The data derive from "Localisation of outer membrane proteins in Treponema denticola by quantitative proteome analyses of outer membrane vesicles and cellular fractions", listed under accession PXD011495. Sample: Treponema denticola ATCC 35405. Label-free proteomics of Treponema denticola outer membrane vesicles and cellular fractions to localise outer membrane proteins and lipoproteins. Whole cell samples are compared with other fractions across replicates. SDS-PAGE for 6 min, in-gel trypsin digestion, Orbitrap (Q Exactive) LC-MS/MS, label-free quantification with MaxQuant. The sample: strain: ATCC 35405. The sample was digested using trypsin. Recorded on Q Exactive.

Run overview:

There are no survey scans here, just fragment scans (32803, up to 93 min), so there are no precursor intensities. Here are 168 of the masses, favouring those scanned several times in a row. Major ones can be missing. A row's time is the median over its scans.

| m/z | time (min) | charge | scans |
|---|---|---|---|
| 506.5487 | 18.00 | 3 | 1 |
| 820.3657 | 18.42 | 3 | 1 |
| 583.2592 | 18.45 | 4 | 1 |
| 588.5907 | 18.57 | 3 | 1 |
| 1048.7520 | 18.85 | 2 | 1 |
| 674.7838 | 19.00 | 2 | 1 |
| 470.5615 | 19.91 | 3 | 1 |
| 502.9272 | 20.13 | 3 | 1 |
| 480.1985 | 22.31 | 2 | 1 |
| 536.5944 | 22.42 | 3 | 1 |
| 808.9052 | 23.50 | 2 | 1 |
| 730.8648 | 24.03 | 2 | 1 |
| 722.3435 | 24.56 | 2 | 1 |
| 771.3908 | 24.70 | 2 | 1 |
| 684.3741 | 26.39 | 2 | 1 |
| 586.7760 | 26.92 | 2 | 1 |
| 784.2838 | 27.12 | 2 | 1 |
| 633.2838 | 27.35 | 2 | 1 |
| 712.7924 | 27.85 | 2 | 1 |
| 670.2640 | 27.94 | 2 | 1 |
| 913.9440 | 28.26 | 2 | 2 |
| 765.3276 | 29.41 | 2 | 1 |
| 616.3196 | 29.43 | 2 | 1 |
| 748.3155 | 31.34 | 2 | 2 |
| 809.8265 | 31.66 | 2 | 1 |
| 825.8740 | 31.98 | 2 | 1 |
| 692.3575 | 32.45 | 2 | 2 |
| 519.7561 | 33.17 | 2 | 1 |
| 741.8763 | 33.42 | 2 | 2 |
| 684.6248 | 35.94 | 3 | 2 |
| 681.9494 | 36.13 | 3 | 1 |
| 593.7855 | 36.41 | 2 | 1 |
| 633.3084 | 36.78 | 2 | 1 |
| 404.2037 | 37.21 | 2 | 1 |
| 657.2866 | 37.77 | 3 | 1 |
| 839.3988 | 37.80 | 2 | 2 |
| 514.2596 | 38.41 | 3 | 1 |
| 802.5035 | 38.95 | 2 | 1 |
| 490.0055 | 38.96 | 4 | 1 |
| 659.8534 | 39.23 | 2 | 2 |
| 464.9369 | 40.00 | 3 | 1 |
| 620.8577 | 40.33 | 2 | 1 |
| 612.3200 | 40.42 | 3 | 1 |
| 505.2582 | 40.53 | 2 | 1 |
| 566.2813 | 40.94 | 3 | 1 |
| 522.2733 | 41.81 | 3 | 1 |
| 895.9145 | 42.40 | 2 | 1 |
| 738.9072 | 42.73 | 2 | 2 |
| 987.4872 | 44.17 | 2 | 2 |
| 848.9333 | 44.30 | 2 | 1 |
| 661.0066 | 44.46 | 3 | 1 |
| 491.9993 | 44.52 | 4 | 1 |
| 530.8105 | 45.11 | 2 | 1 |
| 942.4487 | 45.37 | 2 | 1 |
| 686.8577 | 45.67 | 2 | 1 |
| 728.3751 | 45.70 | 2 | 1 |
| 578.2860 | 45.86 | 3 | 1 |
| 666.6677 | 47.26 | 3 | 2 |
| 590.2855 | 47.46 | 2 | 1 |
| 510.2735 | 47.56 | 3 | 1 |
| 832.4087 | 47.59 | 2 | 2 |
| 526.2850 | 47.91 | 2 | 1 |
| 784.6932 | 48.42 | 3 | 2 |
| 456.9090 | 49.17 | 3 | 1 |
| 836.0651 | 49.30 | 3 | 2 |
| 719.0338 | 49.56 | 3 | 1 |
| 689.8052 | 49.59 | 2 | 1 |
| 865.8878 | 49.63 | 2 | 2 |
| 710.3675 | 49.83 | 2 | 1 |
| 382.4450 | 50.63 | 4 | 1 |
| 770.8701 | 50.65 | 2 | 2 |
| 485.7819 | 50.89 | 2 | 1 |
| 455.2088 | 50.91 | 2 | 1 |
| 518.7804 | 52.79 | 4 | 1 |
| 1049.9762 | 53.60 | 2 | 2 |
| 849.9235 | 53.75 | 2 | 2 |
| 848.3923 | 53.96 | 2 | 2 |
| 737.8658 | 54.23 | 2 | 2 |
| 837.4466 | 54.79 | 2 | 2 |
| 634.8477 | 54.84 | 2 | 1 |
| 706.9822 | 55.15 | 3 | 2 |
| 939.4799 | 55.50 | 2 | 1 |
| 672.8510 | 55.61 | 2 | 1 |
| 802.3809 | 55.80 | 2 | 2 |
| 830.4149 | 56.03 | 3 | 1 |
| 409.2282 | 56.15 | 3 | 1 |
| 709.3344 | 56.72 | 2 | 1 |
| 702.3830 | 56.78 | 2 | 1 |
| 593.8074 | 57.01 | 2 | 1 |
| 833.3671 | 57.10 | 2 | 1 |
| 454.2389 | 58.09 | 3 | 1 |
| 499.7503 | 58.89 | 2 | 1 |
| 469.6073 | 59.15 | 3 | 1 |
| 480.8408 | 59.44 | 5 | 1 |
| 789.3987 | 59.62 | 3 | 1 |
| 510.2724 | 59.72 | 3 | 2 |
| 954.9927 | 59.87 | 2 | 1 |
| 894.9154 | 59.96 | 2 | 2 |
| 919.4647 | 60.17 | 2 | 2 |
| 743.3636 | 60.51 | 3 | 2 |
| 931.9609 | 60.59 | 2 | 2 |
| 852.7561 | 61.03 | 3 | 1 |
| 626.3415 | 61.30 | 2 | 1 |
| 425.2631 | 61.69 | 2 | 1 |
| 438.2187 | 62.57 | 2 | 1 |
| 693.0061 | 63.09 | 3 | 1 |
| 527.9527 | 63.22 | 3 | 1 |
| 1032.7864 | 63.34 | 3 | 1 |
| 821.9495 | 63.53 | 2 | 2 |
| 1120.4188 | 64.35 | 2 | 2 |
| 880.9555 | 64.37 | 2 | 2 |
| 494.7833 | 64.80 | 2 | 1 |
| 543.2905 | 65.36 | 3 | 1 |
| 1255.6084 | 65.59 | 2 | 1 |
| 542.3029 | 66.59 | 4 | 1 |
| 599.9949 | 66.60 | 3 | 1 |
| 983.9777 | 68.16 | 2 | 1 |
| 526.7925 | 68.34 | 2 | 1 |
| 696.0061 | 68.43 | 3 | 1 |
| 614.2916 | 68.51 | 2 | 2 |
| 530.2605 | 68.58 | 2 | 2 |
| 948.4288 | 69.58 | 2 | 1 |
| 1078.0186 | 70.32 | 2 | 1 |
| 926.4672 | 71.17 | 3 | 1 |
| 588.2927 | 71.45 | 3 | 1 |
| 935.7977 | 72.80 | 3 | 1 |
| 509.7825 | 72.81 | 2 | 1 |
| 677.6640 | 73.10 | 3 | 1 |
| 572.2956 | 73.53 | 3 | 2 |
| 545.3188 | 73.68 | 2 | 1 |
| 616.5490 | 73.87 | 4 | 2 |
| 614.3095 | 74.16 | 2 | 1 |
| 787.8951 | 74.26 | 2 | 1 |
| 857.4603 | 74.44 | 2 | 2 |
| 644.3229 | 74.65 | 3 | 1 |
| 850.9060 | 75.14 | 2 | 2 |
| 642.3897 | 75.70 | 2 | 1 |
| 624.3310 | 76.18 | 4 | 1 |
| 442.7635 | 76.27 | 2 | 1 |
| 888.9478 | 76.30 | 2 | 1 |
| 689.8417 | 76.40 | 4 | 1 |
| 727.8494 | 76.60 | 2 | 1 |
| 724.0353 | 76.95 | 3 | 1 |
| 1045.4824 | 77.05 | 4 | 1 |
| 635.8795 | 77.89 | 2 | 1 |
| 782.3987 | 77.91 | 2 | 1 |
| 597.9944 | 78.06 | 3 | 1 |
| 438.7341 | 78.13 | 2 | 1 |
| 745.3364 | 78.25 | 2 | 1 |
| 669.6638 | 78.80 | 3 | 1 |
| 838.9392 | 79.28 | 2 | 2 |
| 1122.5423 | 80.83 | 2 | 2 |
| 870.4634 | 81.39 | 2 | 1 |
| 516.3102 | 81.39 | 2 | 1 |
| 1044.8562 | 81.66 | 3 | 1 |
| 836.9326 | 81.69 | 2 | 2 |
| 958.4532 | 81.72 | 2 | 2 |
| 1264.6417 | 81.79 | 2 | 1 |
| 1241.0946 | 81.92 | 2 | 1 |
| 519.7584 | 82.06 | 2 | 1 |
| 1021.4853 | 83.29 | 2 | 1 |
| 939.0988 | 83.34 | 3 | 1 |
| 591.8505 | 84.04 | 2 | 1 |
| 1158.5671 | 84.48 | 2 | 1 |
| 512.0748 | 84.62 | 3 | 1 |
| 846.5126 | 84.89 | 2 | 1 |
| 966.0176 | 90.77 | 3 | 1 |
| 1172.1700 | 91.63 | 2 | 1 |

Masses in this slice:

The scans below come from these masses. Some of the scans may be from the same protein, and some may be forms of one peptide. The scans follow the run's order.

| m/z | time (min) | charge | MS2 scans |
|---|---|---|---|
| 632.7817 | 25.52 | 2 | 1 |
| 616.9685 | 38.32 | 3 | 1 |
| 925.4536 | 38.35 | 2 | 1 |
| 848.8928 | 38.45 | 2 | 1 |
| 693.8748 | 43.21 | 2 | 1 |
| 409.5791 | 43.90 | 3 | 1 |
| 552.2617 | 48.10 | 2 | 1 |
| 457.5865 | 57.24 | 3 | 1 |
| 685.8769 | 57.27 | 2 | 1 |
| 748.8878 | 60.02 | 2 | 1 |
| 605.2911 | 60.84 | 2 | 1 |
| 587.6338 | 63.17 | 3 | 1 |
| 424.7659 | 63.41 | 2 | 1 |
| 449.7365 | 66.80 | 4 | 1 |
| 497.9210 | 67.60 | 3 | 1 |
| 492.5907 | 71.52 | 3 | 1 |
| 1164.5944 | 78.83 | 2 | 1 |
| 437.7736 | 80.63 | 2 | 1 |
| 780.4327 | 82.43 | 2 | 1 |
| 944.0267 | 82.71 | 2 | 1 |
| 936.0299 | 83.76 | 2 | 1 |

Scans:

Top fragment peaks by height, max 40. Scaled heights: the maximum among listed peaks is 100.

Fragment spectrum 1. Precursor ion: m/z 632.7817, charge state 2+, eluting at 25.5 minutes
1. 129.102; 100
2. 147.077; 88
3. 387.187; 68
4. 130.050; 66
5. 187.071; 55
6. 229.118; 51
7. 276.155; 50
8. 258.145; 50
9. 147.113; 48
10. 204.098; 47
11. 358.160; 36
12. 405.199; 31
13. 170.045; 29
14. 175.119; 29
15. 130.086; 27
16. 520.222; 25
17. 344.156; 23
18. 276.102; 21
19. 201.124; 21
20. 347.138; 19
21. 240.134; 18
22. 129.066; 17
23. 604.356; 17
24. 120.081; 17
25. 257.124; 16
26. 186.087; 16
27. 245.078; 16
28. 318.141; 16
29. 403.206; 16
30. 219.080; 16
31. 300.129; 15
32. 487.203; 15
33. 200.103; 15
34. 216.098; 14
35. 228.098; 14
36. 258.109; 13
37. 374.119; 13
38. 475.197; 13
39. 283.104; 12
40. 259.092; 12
Peptide call: MSGAQVSGTQGGGQ
Confidence in the match: confident
Protein: Uncharacterized protein (TDE_2492, Q73JU3)
Identified fragments: {"y1": 147.077, "y1-NH3": 130.050, "y2-NH3": 187.071, "y2": 204.098, "int SGAQ": 344.156, "b3": 276.102, "b4": 347.138, "y1-H2O": 129.066, "int GAQ": 257.124, "y2-H2O": 186.087, "y4": 318.141, "b2": 219.080, "y4-H2O": 300.129, "int SGA": 216.098, "b5": 475.197}

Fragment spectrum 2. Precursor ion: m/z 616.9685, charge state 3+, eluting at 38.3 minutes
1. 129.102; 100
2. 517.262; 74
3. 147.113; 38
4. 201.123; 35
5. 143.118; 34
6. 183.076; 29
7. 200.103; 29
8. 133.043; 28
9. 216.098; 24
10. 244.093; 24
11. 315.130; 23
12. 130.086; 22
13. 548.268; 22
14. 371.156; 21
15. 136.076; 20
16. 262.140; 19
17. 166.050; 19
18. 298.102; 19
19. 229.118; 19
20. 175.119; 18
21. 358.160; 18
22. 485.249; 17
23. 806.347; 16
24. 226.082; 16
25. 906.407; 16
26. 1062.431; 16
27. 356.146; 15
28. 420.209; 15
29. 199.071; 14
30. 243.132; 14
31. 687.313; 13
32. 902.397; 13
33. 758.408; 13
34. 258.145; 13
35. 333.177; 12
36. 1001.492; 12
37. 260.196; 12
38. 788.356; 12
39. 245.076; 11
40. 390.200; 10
Peptide call: AQDIEYKNEGALPSADK
Confidence in the match: confident
Protein: Uncharacterized protein (TDE_2492, Q73JU3)
Identified fragments: {"y1-H2O": 129.102, "y5": 517.262, "y1": 147.113, "b2-NH3": 183.076, "b2": 200.103, "b3": 315.130, "y1-NH3": 130.086, "int PSAD": 371.156, "imm Y": 136.076, "y2": 262.140, "b3-NH3": 298.102, "int DIE": 358.160, "y4": 420.209, "y8": 758.408, "y3": 333.177, "y10": 1001.492}

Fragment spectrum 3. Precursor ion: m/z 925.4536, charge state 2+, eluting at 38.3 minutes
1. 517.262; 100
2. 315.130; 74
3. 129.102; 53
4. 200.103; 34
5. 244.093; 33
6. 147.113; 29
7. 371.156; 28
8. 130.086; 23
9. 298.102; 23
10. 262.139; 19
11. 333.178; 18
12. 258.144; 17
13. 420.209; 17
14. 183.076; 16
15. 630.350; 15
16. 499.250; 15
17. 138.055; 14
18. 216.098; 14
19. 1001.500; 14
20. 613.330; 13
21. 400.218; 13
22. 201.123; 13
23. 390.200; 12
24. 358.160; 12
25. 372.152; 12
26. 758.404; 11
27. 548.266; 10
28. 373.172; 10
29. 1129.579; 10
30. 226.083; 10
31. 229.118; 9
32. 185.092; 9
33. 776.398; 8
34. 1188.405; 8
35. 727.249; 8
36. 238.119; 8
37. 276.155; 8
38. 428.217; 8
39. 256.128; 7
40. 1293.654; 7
Peptide call: AQDIEYKNEGALPSADK selected as M+1
Confidence in the match: confident
Protein: Uncharacterized protein (TDE_2492, Q73JU3)
Identified fragments: {"y5": 517.262, "b3": 315.130, "y1-H2O": 129.102, "b2": 200.103, "int QD": 244.093, "y1": 147.113, "int PSAD": 371.156, "y1-NH3": 130.086, "b3-NH3": 298.102, "y2": 262.139, "y3": 333.178, "y4": 420.209, "b2-NH3": 183.076, "y6": 630.350, "y5-H2O": 499.250, "int QD-CO": 216.098, "a4": 400.218, "int DI-CO": 201.123, "int DIE": 358.160, "int NEGA": 372.152, "y8": 758.404, "y11": 1129.579, "int DI": 229.118, "int PS": 185.092, "int PSA-H2O": 238.119, "b4": 428.217, "int PSA": 256.128}

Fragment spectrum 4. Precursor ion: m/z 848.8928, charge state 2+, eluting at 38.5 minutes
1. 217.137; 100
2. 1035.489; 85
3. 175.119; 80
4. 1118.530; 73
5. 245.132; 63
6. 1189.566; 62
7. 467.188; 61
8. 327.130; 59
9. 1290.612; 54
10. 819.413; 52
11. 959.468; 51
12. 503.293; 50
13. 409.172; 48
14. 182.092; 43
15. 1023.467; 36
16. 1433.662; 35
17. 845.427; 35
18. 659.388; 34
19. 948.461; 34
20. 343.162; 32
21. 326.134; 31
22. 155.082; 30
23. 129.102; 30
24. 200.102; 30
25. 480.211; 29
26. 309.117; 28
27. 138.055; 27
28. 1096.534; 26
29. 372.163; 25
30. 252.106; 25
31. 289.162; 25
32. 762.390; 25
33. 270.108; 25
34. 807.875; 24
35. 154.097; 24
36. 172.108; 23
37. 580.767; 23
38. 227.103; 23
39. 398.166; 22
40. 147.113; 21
Peptide call: not identified

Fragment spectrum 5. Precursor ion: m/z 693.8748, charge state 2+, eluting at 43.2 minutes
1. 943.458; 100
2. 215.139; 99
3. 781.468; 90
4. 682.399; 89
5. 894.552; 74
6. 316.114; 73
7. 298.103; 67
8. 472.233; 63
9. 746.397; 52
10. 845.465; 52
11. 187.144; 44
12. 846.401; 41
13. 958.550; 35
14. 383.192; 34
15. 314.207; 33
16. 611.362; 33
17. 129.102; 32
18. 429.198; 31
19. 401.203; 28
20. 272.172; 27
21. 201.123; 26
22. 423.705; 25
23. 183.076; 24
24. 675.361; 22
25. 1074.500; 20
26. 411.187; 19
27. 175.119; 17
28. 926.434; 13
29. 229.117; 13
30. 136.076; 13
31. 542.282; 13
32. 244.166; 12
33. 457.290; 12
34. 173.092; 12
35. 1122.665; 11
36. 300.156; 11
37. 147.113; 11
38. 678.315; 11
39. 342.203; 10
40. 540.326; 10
Peptide call: EADILVAAM(+15.99)GKPR
Confidence in the match: confident
Protein: Bifunctional protein FolD (folD, Q73RS2)
Identified fragments: {"y8-CH4SO": 781.468, "y7-CH4SO": 682.399, "y9-CH4SO": 894.552, "b3": 316.114, "b3-H2O": 298.103, "y7": 746.397, "y8": 845.465, "y9": 958.550, "y6-CH4SO": 611.362, "b4": 429.198, "a4": 401.203, "y2": 272.172, "b2-H2O": 183.076, "y6": 675.361, "b4-H2O": 411.187, "y1": 175.119, "b5": 542.282, "y4": 457.290, "a2": 173.092, "y11-CH4SO": 1122.665, "int ADI": 300.156, "int DIL": 342.203, "y5-CH4SO": 540.326}
Probably mixed in: TLVMPPASSNGTGR (2+, m/z 694.35): b2 215.139, b3 314.207, y7 678.315, y9 846.401, y10 943.458, y11 1074.500

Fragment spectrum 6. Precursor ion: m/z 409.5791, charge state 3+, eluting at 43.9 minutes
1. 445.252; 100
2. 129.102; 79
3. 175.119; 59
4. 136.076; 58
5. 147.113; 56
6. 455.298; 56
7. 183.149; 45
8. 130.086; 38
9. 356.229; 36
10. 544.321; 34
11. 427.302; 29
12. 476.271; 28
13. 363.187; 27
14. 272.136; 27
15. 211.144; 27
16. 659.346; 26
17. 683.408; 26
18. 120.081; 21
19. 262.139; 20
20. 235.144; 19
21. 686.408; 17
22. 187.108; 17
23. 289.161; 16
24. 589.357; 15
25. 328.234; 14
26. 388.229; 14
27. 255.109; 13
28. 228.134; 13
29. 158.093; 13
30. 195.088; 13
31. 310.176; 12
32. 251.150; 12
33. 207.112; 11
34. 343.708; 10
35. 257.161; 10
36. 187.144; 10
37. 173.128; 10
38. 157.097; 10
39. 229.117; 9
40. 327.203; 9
Peptide call: KGAVVIDVGVNR
Confidence in the match: confident
Protein: Bifunctional protein FolD (folD, Q73RS2)
Identified fragments: {"y4": 445.252, "int VG-CO": 129.102, "y1": 175.119, "b5": 455.298, "b4": 356.229, "y5": 544.321, "a5": 427.302, "y2-NH3": 272.136, "y6": 659.346, "b7": 683.408, "b3-H2O(2+)": 120.081, "y2": 289.161, "a4": 328.234, "y3": 388.229, "int GAV": 228.134, "y1-NH3": 158.093, "b3": 257.161, "int VG": 157.097, "int ID": 229.117, "int GAVV": 327.203}

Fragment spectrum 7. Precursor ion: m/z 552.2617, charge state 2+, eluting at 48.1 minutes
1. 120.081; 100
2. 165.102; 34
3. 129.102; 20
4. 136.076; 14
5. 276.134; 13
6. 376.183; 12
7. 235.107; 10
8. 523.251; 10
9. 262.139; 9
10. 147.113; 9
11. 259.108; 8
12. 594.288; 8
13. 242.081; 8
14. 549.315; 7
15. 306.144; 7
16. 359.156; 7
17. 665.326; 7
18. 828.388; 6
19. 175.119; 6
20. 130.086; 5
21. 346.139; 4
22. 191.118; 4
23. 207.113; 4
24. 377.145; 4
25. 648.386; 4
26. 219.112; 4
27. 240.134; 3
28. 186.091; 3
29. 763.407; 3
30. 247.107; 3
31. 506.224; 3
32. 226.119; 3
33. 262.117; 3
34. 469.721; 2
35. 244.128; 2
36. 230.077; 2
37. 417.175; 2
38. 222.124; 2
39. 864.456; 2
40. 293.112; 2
Peptide call: FQYAAFNDK
Confidence in the match: confident
Protein: Uncharacterized protein (TDE_2492, Q73JU3)
Identified fragments: {"imm F": 120.081, "y1-H2O": 129.102, "imm Y": 136.076, "b2": 276.134, "y3": 376.183, "int YA": 235.107, "y4": 523.251, "y2": 262.139, "y1": 147.113, "b2-NH3": 259.108, "y5": 594.288, "int YAA": 306.144, "y3-NH3": 359.156, "y6": 665.326, "y7": 828.388, "y1-NH3": 130.086, "int AF-CO": 191.118, "int YA-CO": 207.113, "int FND": 377.145, "int AF": 219.112, "y4-NH3": 506.224, "int FN": 262.117, "y8-H2O(2+)": 469.721, "y2-H2O": 244.128, "int ND": 230.077}

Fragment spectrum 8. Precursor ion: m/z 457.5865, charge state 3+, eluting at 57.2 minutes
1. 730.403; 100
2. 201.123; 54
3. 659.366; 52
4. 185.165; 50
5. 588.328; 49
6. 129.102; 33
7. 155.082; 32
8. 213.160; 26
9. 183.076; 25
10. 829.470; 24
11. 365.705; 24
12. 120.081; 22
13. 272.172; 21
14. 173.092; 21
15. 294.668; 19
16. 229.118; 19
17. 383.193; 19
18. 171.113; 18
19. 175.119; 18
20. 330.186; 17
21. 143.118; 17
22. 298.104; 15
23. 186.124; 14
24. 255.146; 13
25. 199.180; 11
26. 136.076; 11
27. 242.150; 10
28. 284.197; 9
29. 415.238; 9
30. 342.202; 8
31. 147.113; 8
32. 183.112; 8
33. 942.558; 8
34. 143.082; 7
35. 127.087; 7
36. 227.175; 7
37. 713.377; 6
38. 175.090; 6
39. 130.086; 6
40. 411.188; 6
Compared with scan 5, this peptide measures about 16.00 Da lighter. Shared peaks include that scan's y1 and y2. Shifted by that mass: that scan's y6 to 659.366, y7 to 730.403, y8 to 829.470, y9 to 942.558.
Peptide call: EADILVAAMGKPR
Confidence in the match: confident
Protein: Bifunctional protein FolD (folD, Q73RS2)
Identified fragments: {"y7": 730.403, "int DI-CO": 201.123, "y6": 659.366, "int LV-CO": 185.165, "y5": 588.328, "int LV": 213.160, "b2-H2O": 183.076, "y8": 829.470, "y7(2+)": 365.705, "y2": 272.172, "a2": 173.092, "y5(2+)": 294.668, "int DI": 229.118, "int VA": 171.113, "y1": 175.119, "y6(2+)": 330.186, "int VA-CO": 143.118, "b3-H2O": 298.104, "int GK": 186.124, "y2-NH3": 255.146, "int IL-CO": 199.180, "int VAA": 242.150, "int LVA": 284.197, "y8(2+)": 415.238, "int DIL": 342.202, "y9": 942.558, "int AA": 143.082, "int IL": 227.175, "y7-NH3": 713.377, "b4-H2O": 411.188}

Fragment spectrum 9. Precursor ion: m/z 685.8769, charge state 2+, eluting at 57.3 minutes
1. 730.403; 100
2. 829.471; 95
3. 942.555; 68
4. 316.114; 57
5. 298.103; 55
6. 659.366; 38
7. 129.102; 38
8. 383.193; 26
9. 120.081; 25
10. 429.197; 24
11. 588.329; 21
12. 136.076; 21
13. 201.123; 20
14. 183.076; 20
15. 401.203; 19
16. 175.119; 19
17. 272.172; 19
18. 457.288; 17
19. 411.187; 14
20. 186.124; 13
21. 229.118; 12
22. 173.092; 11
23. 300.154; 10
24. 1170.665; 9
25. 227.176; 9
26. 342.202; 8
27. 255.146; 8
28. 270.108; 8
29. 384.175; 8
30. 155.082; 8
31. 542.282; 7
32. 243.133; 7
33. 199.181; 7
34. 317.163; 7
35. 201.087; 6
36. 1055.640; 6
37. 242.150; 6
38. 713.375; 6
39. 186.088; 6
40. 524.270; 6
The same neutral mass as scan 8, in a different charge state and at about the same time. Shared peaks include scan 8's y1, y2, y5, y6, y7, y8 and y9.
Peptide call: EADILVAAMGKPR
Confidence in the match: confident
Protein: Bifunctional protein FolD (folD, Q73RS2)
Identified fragments: {"y7": 730.403, "y8": 829.471, "y9": 942.555, "b3": 316.114, "b3-H2O": 298.103, "y6": 659.366, "b4": 429.197, "y5": 588.329, "int DI-CO": 201.123, "b2-H2O": 183.076, "a4": 401.203, "y1": 175.119, "y2": 272.172, "y4": 457.288, "b4-H2O": 411.187, "int GK": 186.124, "int DI": 229.118, "a2": 173.092, "int ADI": 300.154, "y11": 1170.665, "int IL": 227.176, "int DIL": 342.202, "y2-NH3": 255.146, "b5": 542.282, "int IL-CO": 199.181, "int MGK": 317.163, "b2": 201.087, "y10": 1055.640, "int VAA": 242.150, "y7-NH3": 713.375, "b5-H2O": 524.270}

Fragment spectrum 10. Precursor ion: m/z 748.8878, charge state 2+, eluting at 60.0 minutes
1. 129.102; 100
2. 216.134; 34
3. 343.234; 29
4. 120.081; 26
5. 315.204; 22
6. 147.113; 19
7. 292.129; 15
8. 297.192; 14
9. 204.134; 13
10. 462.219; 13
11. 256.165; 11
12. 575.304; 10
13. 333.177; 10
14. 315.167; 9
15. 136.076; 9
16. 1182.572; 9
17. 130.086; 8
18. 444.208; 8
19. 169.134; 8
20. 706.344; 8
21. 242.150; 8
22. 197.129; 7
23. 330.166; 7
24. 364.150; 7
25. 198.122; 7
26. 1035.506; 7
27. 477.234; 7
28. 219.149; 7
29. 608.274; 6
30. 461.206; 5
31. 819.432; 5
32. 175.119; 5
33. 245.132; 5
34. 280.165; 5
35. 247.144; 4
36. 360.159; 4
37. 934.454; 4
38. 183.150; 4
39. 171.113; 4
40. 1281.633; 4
Peptide call: SKVFTDLMIEEGK
Confidence in the match: confident
Protein: Uncharacterized protein (TDE_2492, Q73JU3)
Identified fragments: {"y1-H2O": 129.102, "b2": 216.134, "imm F": 120.081, "b3": 315.204, "y1": 147.113, "b3-H2O": 297.192, "y2": 204.134, "y4": 462.219, "y5": 575.304, "y3": 333.177, "y3-H2O": 315.167, "y10": 1182.572, "y1-NH3": 130.086, "y4-H2O": 444.208, "y6": 706.344, "int TDL": 330.166, "int FTD": 364.150, "b2-H2O": 198.122, "y9": 1035.506, "int FTDL": 477.234, "int VF-CO": 219.149, "int TDLM": 461.206, "y7": 819.432, "int LM": 245.132, "int VF": 247.144, "int DLM": 360.159, "y8": 934.454, "y11": 1281.633}

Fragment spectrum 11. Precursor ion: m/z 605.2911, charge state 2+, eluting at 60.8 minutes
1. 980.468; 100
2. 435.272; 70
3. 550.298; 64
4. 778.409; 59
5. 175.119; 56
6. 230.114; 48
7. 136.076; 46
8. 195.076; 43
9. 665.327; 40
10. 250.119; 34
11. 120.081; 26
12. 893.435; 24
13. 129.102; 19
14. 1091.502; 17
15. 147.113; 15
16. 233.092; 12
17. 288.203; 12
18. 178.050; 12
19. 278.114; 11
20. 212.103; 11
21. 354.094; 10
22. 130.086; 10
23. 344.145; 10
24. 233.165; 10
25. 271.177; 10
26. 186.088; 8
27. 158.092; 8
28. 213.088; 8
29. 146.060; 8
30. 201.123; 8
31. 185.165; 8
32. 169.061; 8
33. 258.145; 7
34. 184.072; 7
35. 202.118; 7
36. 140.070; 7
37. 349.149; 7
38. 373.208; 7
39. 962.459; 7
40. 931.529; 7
Peptide call: TQSDLDDFIR
Confidence in the match: confident
Protein: Uncharacterized protein (TDE_2492, Q73JU3)
Identified fragments: {"y8": 980.468, "y3": 435.272, "y4": 550.298, "y6": 778.409, "y1": 175.119, "b2": 230.114, "y5": 665.327, "imm F": 120.081, "y7": 893.435, "y9-NH3": 1091.502, "y2": 288.203, "b2-H2O": 212.103, "int DLD": 344.145, "y2-NH3": 271.177, "y1-NH3": 158.092, "b2-NH3": 213.088, "a2": 202.118, "y8-H2O": 962.459}

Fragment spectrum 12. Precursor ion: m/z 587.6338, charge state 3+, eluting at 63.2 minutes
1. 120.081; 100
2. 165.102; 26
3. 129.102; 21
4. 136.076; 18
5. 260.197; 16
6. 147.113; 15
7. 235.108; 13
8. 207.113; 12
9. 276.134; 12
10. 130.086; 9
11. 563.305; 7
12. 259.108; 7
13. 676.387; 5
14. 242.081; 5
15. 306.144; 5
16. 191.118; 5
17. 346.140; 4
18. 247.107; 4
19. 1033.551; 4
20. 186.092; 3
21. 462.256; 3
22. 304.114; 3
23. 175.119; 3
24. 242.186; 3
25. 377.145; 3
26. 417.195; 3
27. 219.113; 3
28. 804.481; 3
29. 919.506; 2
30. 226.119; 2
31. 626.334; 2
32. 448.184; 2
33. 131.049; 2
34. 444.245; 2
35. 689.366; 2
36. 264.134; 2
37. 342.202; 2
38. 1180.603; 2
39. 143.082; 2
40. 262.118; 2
Against scan 7, the neutral mass is about 657.37 Da heavier. The peaks in common include scan 7's b2 and y1. Shifted by that mass: scan 7's y2 to 919.506 (y8 here), y3 to 1033.551 (y9 here).
Peptide call: FQYAAFNDKITSDLK
Confidence in the match: confident
Protein: Uncharacterized protein (TDE_2492, Q73JU3)
Identified fragments: {"imm F": 120.081, "y1-H2O": 129.102, "imm Y": 136.076, "y2": 260.197, "y1": 147.113, "int YA": 235.108, "int YA-CO": 207.113, "b2": 276.134, "y1-NH3": 130.086, "y5": 563.305, "b2-NH3": 259.108, "y6": 676.387, "int YAA": 306.144, "int AF-CO": 191.118, "y9": 1033.551, "y4": 462.256, "int TSD": 304.114, "y2-H2O": 242.186, "int FND": 377.145, "int ITSD": 417.195, "int AF": 219.113, "y7": 804.481, "y8": 919.506, "y11(2+)": 626.334, "int AFND": 448.184, "y4-H2O": 444.245, "int AA": 143.082, "int FN": 262.118}

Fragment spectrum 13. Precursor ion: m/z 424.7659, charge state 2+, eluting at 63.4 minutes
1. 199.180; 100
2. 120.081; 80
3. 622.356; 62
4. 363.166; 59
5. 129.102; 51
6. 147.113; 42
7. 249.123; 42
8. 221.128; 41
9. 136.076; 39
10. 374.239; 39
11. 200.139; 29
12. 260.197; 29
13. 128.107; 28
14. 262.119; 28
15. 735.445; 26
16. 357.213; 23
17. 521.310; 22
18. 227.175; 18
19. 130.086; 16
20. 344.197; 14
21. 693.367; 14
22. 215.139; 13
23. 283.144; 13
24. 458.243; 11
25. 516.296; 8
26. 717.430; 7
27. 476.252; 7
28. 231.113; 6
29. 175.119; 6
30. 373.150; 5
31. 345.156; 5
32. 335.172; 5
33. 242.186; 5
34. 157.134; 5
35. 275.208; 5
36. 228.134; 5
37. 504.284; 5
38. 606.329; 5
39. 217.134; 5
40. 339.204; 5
Peptide call: ILTFNLK
Confidence in the match: confident
Protein: Uncharacterized protein (TDE_2492, Q73JU3)
Identified fragments: {"a2": 199.180, "imm F": 120.081, "y5": 622.356, "int TFN": 363.166, "y1-H2O": 129.102, "y1": 147.113, "int TF": 249.123, "int TF-CO": 221.128, "y3": 374.239, "int NL-CO": 200.139, "y2": 260.197, "int FN": 262.119, "y6": 735.445, "y3-NH3": 357.213, "y4": 521.310, "b2": 227.175, "y1-NH3": 130.086, "int LT": 215.139, "y6-H2O": 717.430, "int LTFN": 476.252, "int TF-H2O": 231.113, "int TFN-H2O": 345.156, "y2-H2O": 242.186, "int NL": 228.134, "y4-NH3": 504.284}

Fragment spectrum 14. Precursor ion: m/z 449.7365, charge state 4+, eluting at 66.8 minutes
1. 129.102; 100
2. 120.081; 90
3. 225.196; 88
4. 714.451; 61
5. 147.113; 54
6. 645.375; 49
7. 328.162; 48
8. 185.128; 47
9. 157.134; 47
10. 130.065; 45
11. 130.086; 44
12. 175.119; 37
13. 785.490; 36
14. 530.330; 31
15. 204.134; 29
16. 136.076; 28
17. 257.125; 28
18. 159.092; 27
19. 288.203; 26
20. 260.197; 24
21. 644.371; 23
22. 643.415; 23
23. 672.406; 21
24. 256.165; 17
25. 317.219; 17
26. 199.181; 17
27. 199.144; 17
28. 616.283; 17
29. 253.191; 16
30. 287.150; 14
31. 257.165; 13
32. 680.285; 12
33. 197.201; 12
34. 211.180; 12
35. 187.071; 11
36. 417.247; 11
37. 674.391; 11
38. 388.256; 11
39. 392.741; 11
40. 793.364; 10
Peptide call: FRM(+15.99)NDLKEWGELLK selected as M+1
Confidence in the match: fairly confident
Protein: Uncharacterized protein (TDE_2492, Q73JU3)
Identified fragments: {"y1-H2O": 129.102, "imm F": 120.081, "y1": 147.113, "y1-NH3": 130.086, "imm W": 159.092, "y2": 260.197, "b5-CH4SO": 616.283, "b2-NH3": 287.150, "b5": 680.285, "b6": 793.364}

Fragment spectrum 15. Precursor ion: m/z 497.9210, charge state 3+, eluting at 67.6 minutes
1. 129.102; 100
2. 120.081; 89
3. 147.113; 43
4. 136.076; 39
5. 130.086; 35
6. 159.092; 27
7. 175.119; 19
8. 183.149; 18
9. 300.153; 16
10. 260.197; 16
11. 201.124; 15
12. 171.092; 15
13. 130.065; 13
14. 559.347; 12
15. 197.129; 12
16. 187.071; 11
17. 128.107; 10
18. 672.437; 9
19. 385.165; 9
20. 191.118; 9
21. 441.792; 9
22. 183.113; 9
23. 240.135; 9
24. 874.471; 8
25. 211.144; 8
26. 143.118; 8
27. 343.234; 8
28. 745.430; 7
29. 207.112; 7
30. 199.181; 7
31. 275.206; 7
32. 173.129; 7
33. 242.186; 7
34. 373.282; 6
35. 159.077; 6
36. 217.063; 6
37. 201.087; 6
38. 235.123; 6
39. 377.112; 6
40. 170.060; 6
Peptide call: M(+15.99)NDLKEWGELLK
Confidence in the match: confident
Protein: Uncharacterized protein (TDE_2492, Q73JU3)
Identified fragments: {"y1-H2O": 129.102, "y1": 147.113, "y1-NH3": 130.086, "imm W": 159.092, "y2": 260.197, "y5": 559.347, "y7": 874.471, "y6": 745.430, "y2-H2O": 242.186, "y3": 373.282, "b3": 377.112}

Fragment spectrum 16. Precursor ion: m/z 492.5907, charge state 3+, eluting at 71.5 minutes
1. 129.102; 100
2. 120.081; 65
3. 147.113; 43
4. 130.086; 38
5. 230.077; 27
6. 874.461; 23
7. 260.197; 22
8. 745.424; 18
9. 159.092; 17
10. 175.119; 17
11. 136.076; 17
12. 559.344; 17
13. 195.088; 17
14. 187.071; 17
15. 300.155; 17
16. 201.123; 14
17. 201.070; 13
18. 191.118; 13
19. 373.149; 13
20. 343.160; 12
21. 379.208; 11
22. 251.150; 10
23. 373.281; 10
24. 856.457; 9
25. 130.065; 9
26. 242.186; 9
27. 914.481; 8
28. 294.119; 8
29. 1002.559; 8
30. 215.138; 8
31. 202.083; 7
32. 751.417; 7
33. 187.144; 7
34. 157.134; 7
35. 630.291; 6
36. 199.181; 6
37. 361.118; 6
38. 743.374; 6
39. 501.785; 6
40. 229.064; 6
Relative to scan 15, this peptide measures about 15.99 Da lighter. Recurring here: scan 15's y1, y2, y3, y5, y6 and y7. Moved by the same mass: scan 15's b3 to 361.118.
Peptide call: MNDLKEWGELLK
Confidence in the match: confident
Protein: Uncharacterized protein (TDE_2492, Q73JU3)
Identified fragments: {"y1-H2O": 129.102, "y1": 147.113, "y1-NH3": 130.086, "y7": 874.461, "y2": 260.197, "y6": 745.424, "imm W": 159.092, "y5": 559.344, "int GEL": 300.155, "int EWG": 373.149, "int NDL": 343.160, "y3": 373.281, "y7-H2O": 856.457, "y2-H2O": 242.186, "y8": 1002.559, "y3(2+)": 187.144, "b3": 361.118, "y8(2+)": 501.785, "b2-NH3": 229.064}

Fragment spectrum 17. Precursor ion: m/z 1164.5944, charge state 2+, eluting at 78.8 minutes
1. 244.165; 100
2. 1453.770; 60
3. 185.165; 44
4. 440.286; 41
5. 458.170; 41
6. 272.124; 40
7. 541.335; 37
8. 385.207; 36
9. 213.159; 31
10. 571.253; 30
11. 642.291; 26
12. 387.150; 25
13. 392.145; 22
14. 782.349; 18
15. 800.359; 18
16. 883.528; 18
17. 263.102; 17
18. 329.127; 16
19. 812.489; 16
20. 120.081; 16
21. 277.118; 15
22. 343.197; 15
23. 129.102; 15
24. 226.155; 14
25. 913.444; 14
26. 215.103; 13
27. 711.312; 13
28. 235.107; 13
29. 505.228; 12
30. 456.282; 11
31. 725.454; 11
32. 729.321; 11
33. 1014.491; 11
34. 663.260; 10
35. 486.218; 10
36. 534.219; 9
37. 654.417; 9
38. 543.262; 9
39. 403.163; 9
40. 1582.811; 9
Peptide call: LVGDVDFEPAC(+57.02)EIASAITPVPK
Confidence in the match: confident
Protein: Bifunctional protein FolD (folD, Q73RS2)
Identified fragments: {"y2": 244.165, "y14": 1453.770, "a2": 185.165, "y4": 440.286, "int EPAC(+57.02)": 458.170, "int VGD": 272.124, "y5": 541.335, "b4": 385.207, "b2": 213.159, "int PAC(+57.02)EI": 571.253, "int PAC(+57.02)EIA": 642.291, "int GDVD": 387.150, "int DFE": 392.145, "y9": 883.528, "int DF": 263.102, "int PAC(+57.02)": 329.127, "y8": 812.489, "imm F": 120.081, "int FE": 277.118, "int IASA": 343.197, "y1-H2O": 129.102, "y2-H2O": 226.155, "int DV": 215.103, "int DF-CO": 235.107, "y7": 725.454, "y6": 654.417, "int C(+57.02)EI": 403.163, "y15": 1582.811}

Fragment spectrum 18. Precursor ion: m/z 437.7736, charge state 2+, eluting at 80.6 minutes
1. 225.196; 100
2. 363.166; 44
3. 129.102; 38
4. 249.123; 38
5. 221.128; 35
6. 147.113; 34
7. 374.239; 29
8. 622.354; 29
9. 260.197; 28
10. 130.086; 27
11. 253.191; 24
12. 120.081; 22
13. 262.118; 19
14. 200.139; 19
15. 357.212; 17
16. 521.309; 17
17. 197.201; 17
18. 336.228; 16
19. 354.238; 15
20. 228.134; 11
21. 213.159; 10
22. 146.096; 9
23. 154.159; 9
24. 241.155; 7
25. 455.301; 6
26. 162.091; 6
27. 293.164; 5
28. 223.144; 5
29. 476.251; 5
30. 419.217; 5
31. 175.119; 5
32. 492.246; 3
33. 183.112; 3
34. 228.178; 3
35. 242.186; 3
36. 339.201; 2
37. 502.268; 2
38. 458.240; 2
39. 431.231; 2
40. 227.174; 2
Relative to scan 13, this peptide measures about 26.02 Da heavier. Recurring here: that scan's y1, y2, y3, y4 and y5. Moved by the same mass: scan 13's b2 to 253.191.
Peptide call: (+26.02)-ILTFNLK
Confidence in the match: fairly confident
Protein: Uncharacterized protein (TDE_2492, Q73JU3)
Identified fragments: {"a2": 225.196, "int TFN": 363.166, "y1-H2O": 129.102, "int TF": 249.123, "int TF-CO": 221.128, "y1": 147.113, "y3": 374.239, "y5": 622.354, "y2": 260.197, "y1-NH3": 130.086, "b2": 253.191, "imm F": 120.081, "int FN": 262.118, "int NL-CO": 200.139, "y3-NH3": 357.212, "y4": 521.309, "b3-H2O": 336.228, "b3": 354.238, "int NL": 228.134, "int LTFN": 476.251, "y2-H2O": 242.186}

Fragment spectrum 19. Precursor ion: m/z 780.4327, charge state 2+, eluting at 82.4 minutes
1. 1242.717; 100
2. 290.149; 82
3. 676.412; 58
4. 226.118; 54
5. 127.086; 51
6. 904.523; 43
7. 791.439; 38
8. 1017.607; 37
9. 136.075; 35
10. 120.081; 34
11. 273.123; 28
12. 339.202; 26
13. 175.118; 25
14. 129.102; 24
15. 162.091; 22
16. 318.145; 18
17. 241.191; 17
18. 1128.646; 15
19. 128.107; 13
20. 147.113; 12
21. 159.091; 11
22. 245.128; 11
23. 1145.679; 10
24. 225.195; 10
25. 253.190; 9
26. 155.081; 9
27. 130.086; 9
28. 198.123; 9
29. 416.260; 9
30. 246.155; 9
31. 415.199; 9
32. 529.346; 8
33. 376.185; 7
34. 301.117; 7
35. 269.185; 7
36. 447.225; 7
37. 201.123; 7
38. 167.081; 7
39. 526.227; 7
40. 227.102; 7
Peptide call: (+26.02)-QYPQLIDFLAVAR
Confidence in the match: fairly confident
Protein: Uncharacterized protein (TDE_2492, Q73JU3)
Identified fragments: {"y11": 1242.717, "a2": 290.149, "y6": 676.412, "int PQ": 226.118, "a1": 127.086, "y8": 904.523, "y7": 791.439, "y9": 1017.607, "imm Y": 136.075, "imm F": 120.081, "int PQL": 339.202, "y1": 175.118, "b2": 318.145, "y10-NH3": 1128.646, "b1": 155.081, "int PQ-CO": 198.123, "y4": 416.260, "y2": 246.155, "b3": 415.199, "y5": 529.346, "int IDF": 376.185, "b2-NH3": 301.117, "int DFLA": 447.225, "b4-NH3": 526.227}

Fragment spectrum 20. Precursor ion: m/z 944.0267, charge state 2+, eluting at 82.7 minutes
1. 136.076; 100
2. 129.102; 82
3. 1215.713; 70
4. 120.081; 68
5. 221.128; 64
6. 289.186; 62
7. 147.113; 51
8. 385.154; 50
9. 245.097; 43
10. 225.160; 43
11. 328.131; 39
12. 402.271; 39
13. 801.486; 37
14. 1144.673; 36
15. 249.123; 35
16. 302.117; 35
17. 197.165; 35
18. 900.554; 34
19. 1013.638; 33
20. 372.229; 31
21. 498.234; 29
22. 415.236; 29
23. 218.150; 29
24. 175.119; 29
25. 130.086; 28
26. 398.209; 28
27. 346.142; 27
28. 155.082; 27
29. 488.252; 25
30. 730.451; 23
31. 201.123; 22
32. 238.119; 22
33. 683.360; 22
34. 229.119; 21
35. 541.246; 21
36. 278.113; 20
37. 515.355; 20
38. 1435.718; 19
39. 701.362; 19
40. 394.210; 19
Peptide call: GVGPM(+15.99)TIAMLVANTLIAAK
Confidence in the match: confident
Protein: Bifunctional protein FolD (folD, Q73RS2)
Identified fragments: {"a2": 129.102, "y12": 1215.713, "y3": 289.186, "y1": 147.113, "int PM(+15.99)T-H2O": 328.131, "y4": 402.271, "y8": 801.486, "y11": 1144.673, "int GPM(+15.99)": 302.117, "y9": 900.554, "y10": 1013.638, "int AMLV": 415.236, "y2": 218.150, "y1-NH3": 130.086, "int PM(+15.99)T": 346.142, "y7": 730.451, "y2-NH3": 201.123, "b6-H2O": 541.246, "y5": 515.355, "b5-CH4SO": 394.210}

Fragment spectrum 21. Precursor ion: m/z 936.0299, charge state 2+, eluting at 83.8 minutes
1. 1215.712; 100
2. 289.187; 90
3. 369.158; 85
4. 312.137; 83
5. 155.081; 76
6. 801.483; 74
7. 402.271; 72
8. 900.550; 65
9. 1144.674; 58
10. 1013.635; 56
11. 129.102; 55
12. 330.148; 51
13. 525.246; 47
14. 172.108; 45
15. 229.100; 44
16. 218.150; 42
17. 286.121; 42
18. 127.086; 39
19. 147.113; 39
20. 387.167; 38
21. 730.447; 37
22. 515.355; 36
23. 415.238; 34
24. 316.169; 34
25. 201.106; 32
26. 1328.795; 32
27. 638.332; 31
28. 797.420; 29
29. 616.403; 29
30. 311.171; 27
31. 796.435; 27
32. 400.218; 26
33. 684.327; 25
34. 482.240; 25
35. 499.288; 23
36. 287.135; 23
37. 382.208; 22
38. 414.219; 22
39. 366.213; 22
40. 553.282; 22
Relative to scan 20, this peptide measures about 15.99 Da lighter. Recurring here: that scan's y4, y5, y7, y8, y9, y10, y11 and y12.
Peptide call: GVGPMTIAMLVANTLIAAK
Confidence in the match: confident
Protein: Bifunctional protein FolD (folD, Q73RS2)
Identified fragments: {"y12": 1215.712, "y3": 289.187, "int PMT-H2O": 312.137, "int GP": 155.081, "y8": 801.483, "y4": 402.271, "y9": 900.550, "y11": 1144.674, "y10": 1013.635, "a2": 129.102, "int PMT": 330.148, "b6-H2O": 525.246, "int PM": 229.100, "y2": 218.150, "int GPM": 286.121, "int GP-CO": 127.086, "y1": 147.113, "int GPMT": 387.167, "y7": 730.447, "y5": 515.355, "int AMLV": 415.238, "int IAM": 316.169, "int PM-CO": 201.106, "y13": 1328.795, "b7-H2O": 638.332, "y6": 616.403, "b4": 311.171, "int ANTL": 400.218, "int ANT": 287.135}

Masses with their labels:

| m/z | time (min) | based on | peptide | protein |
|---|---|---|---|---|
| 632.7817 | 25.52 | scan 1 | MSGAQVSGTQGGGQ | Uncharacterized protein (Q73JU3) |
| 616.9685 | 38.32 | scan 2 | AQDIEYKNEGALPSADK | Uncharacterized protein (Q73JU3) |
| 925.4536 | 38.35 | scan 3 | AQDIEYKNEGALPSADK selected as M+1 | Uncharacterized protein (Q73JU3) |
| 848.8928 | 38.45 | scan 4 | unassigned | - |
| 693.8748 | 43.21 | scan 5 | EADILVAAM(+15.99)GKPR | folD |
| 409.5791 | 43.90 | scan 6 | KGAVVIDVGVNR | folD |
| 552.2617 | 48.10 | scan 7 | FQYAAFNDK | Uncharacterized protein (Q73JU3) |
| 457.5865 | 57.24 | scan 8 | EADILVAAMGKPR | folD |
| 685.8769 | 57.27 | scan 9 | EADILVAAMGKPR | folD |
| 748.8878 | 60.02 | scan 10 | SKVFTDLMIEEGK | Uncharacterized protein (Q73JU3) |
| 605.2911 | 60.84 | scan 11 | TQSDLDDFIR | Uncharacterized protein (Q73JU3) |
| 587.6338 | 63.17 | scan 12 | FQYAAFNDKITSDLK | Uncharacterized protein (Q73JU3) |
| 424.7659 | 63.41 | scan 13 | ILTFNLK | Uncharacterized protein (Q73JU3) |
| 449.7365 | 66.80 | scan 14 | FRM(+15.99)NDLKEWGELLK selected as M+1 | Uncharacterized protein (Q73JU3) |
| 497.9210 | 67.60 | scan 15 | M(+15.99)NDLKEWGELLK | Uncharacterized protein (Q73JU3) |
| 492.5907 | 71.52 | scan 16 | MNDLKEWGELLK | Uncharacterized protein (Q73JU3) |
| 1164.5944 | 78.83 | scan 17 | LVGDVDFEPAC(+57.02)EIASAITPVPK | folD |
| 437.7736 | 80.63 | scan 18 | (+26.02)-ILTFNLK | Uncharacterized protein (Q73JU3) |
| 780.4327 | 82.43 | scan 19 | (+26.02)-QYPQLIDFLAVAR | Uncharacterized protein (Q73JU3) |
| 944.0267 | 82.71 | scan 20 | GVGPM(+15.99)TIAMLVANTLIAAK | folD |
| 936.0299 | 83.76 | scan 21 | GVGPMTIAMLVANTLIAAK | folD |

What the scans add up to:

- Scans 1, 2, 3, 7, 10, 11, 12, 13, 14, 15, 16, 18 and 19: 10 peptides of Uncharacterized protein (TDE_2492, Q73JU3). These scans cover residues 70-93, 132-141, 171-185, 226-238, 245-271 and 288-301 of its 301 residues.
- Scans 5, 6, 8, 9, 17, 20 and 21: 4 peptides of Bifunctional protein FolD (folD, Q73RS2). These scans cover residues 203-215, 224-235 and 247-287 of its 293 residues.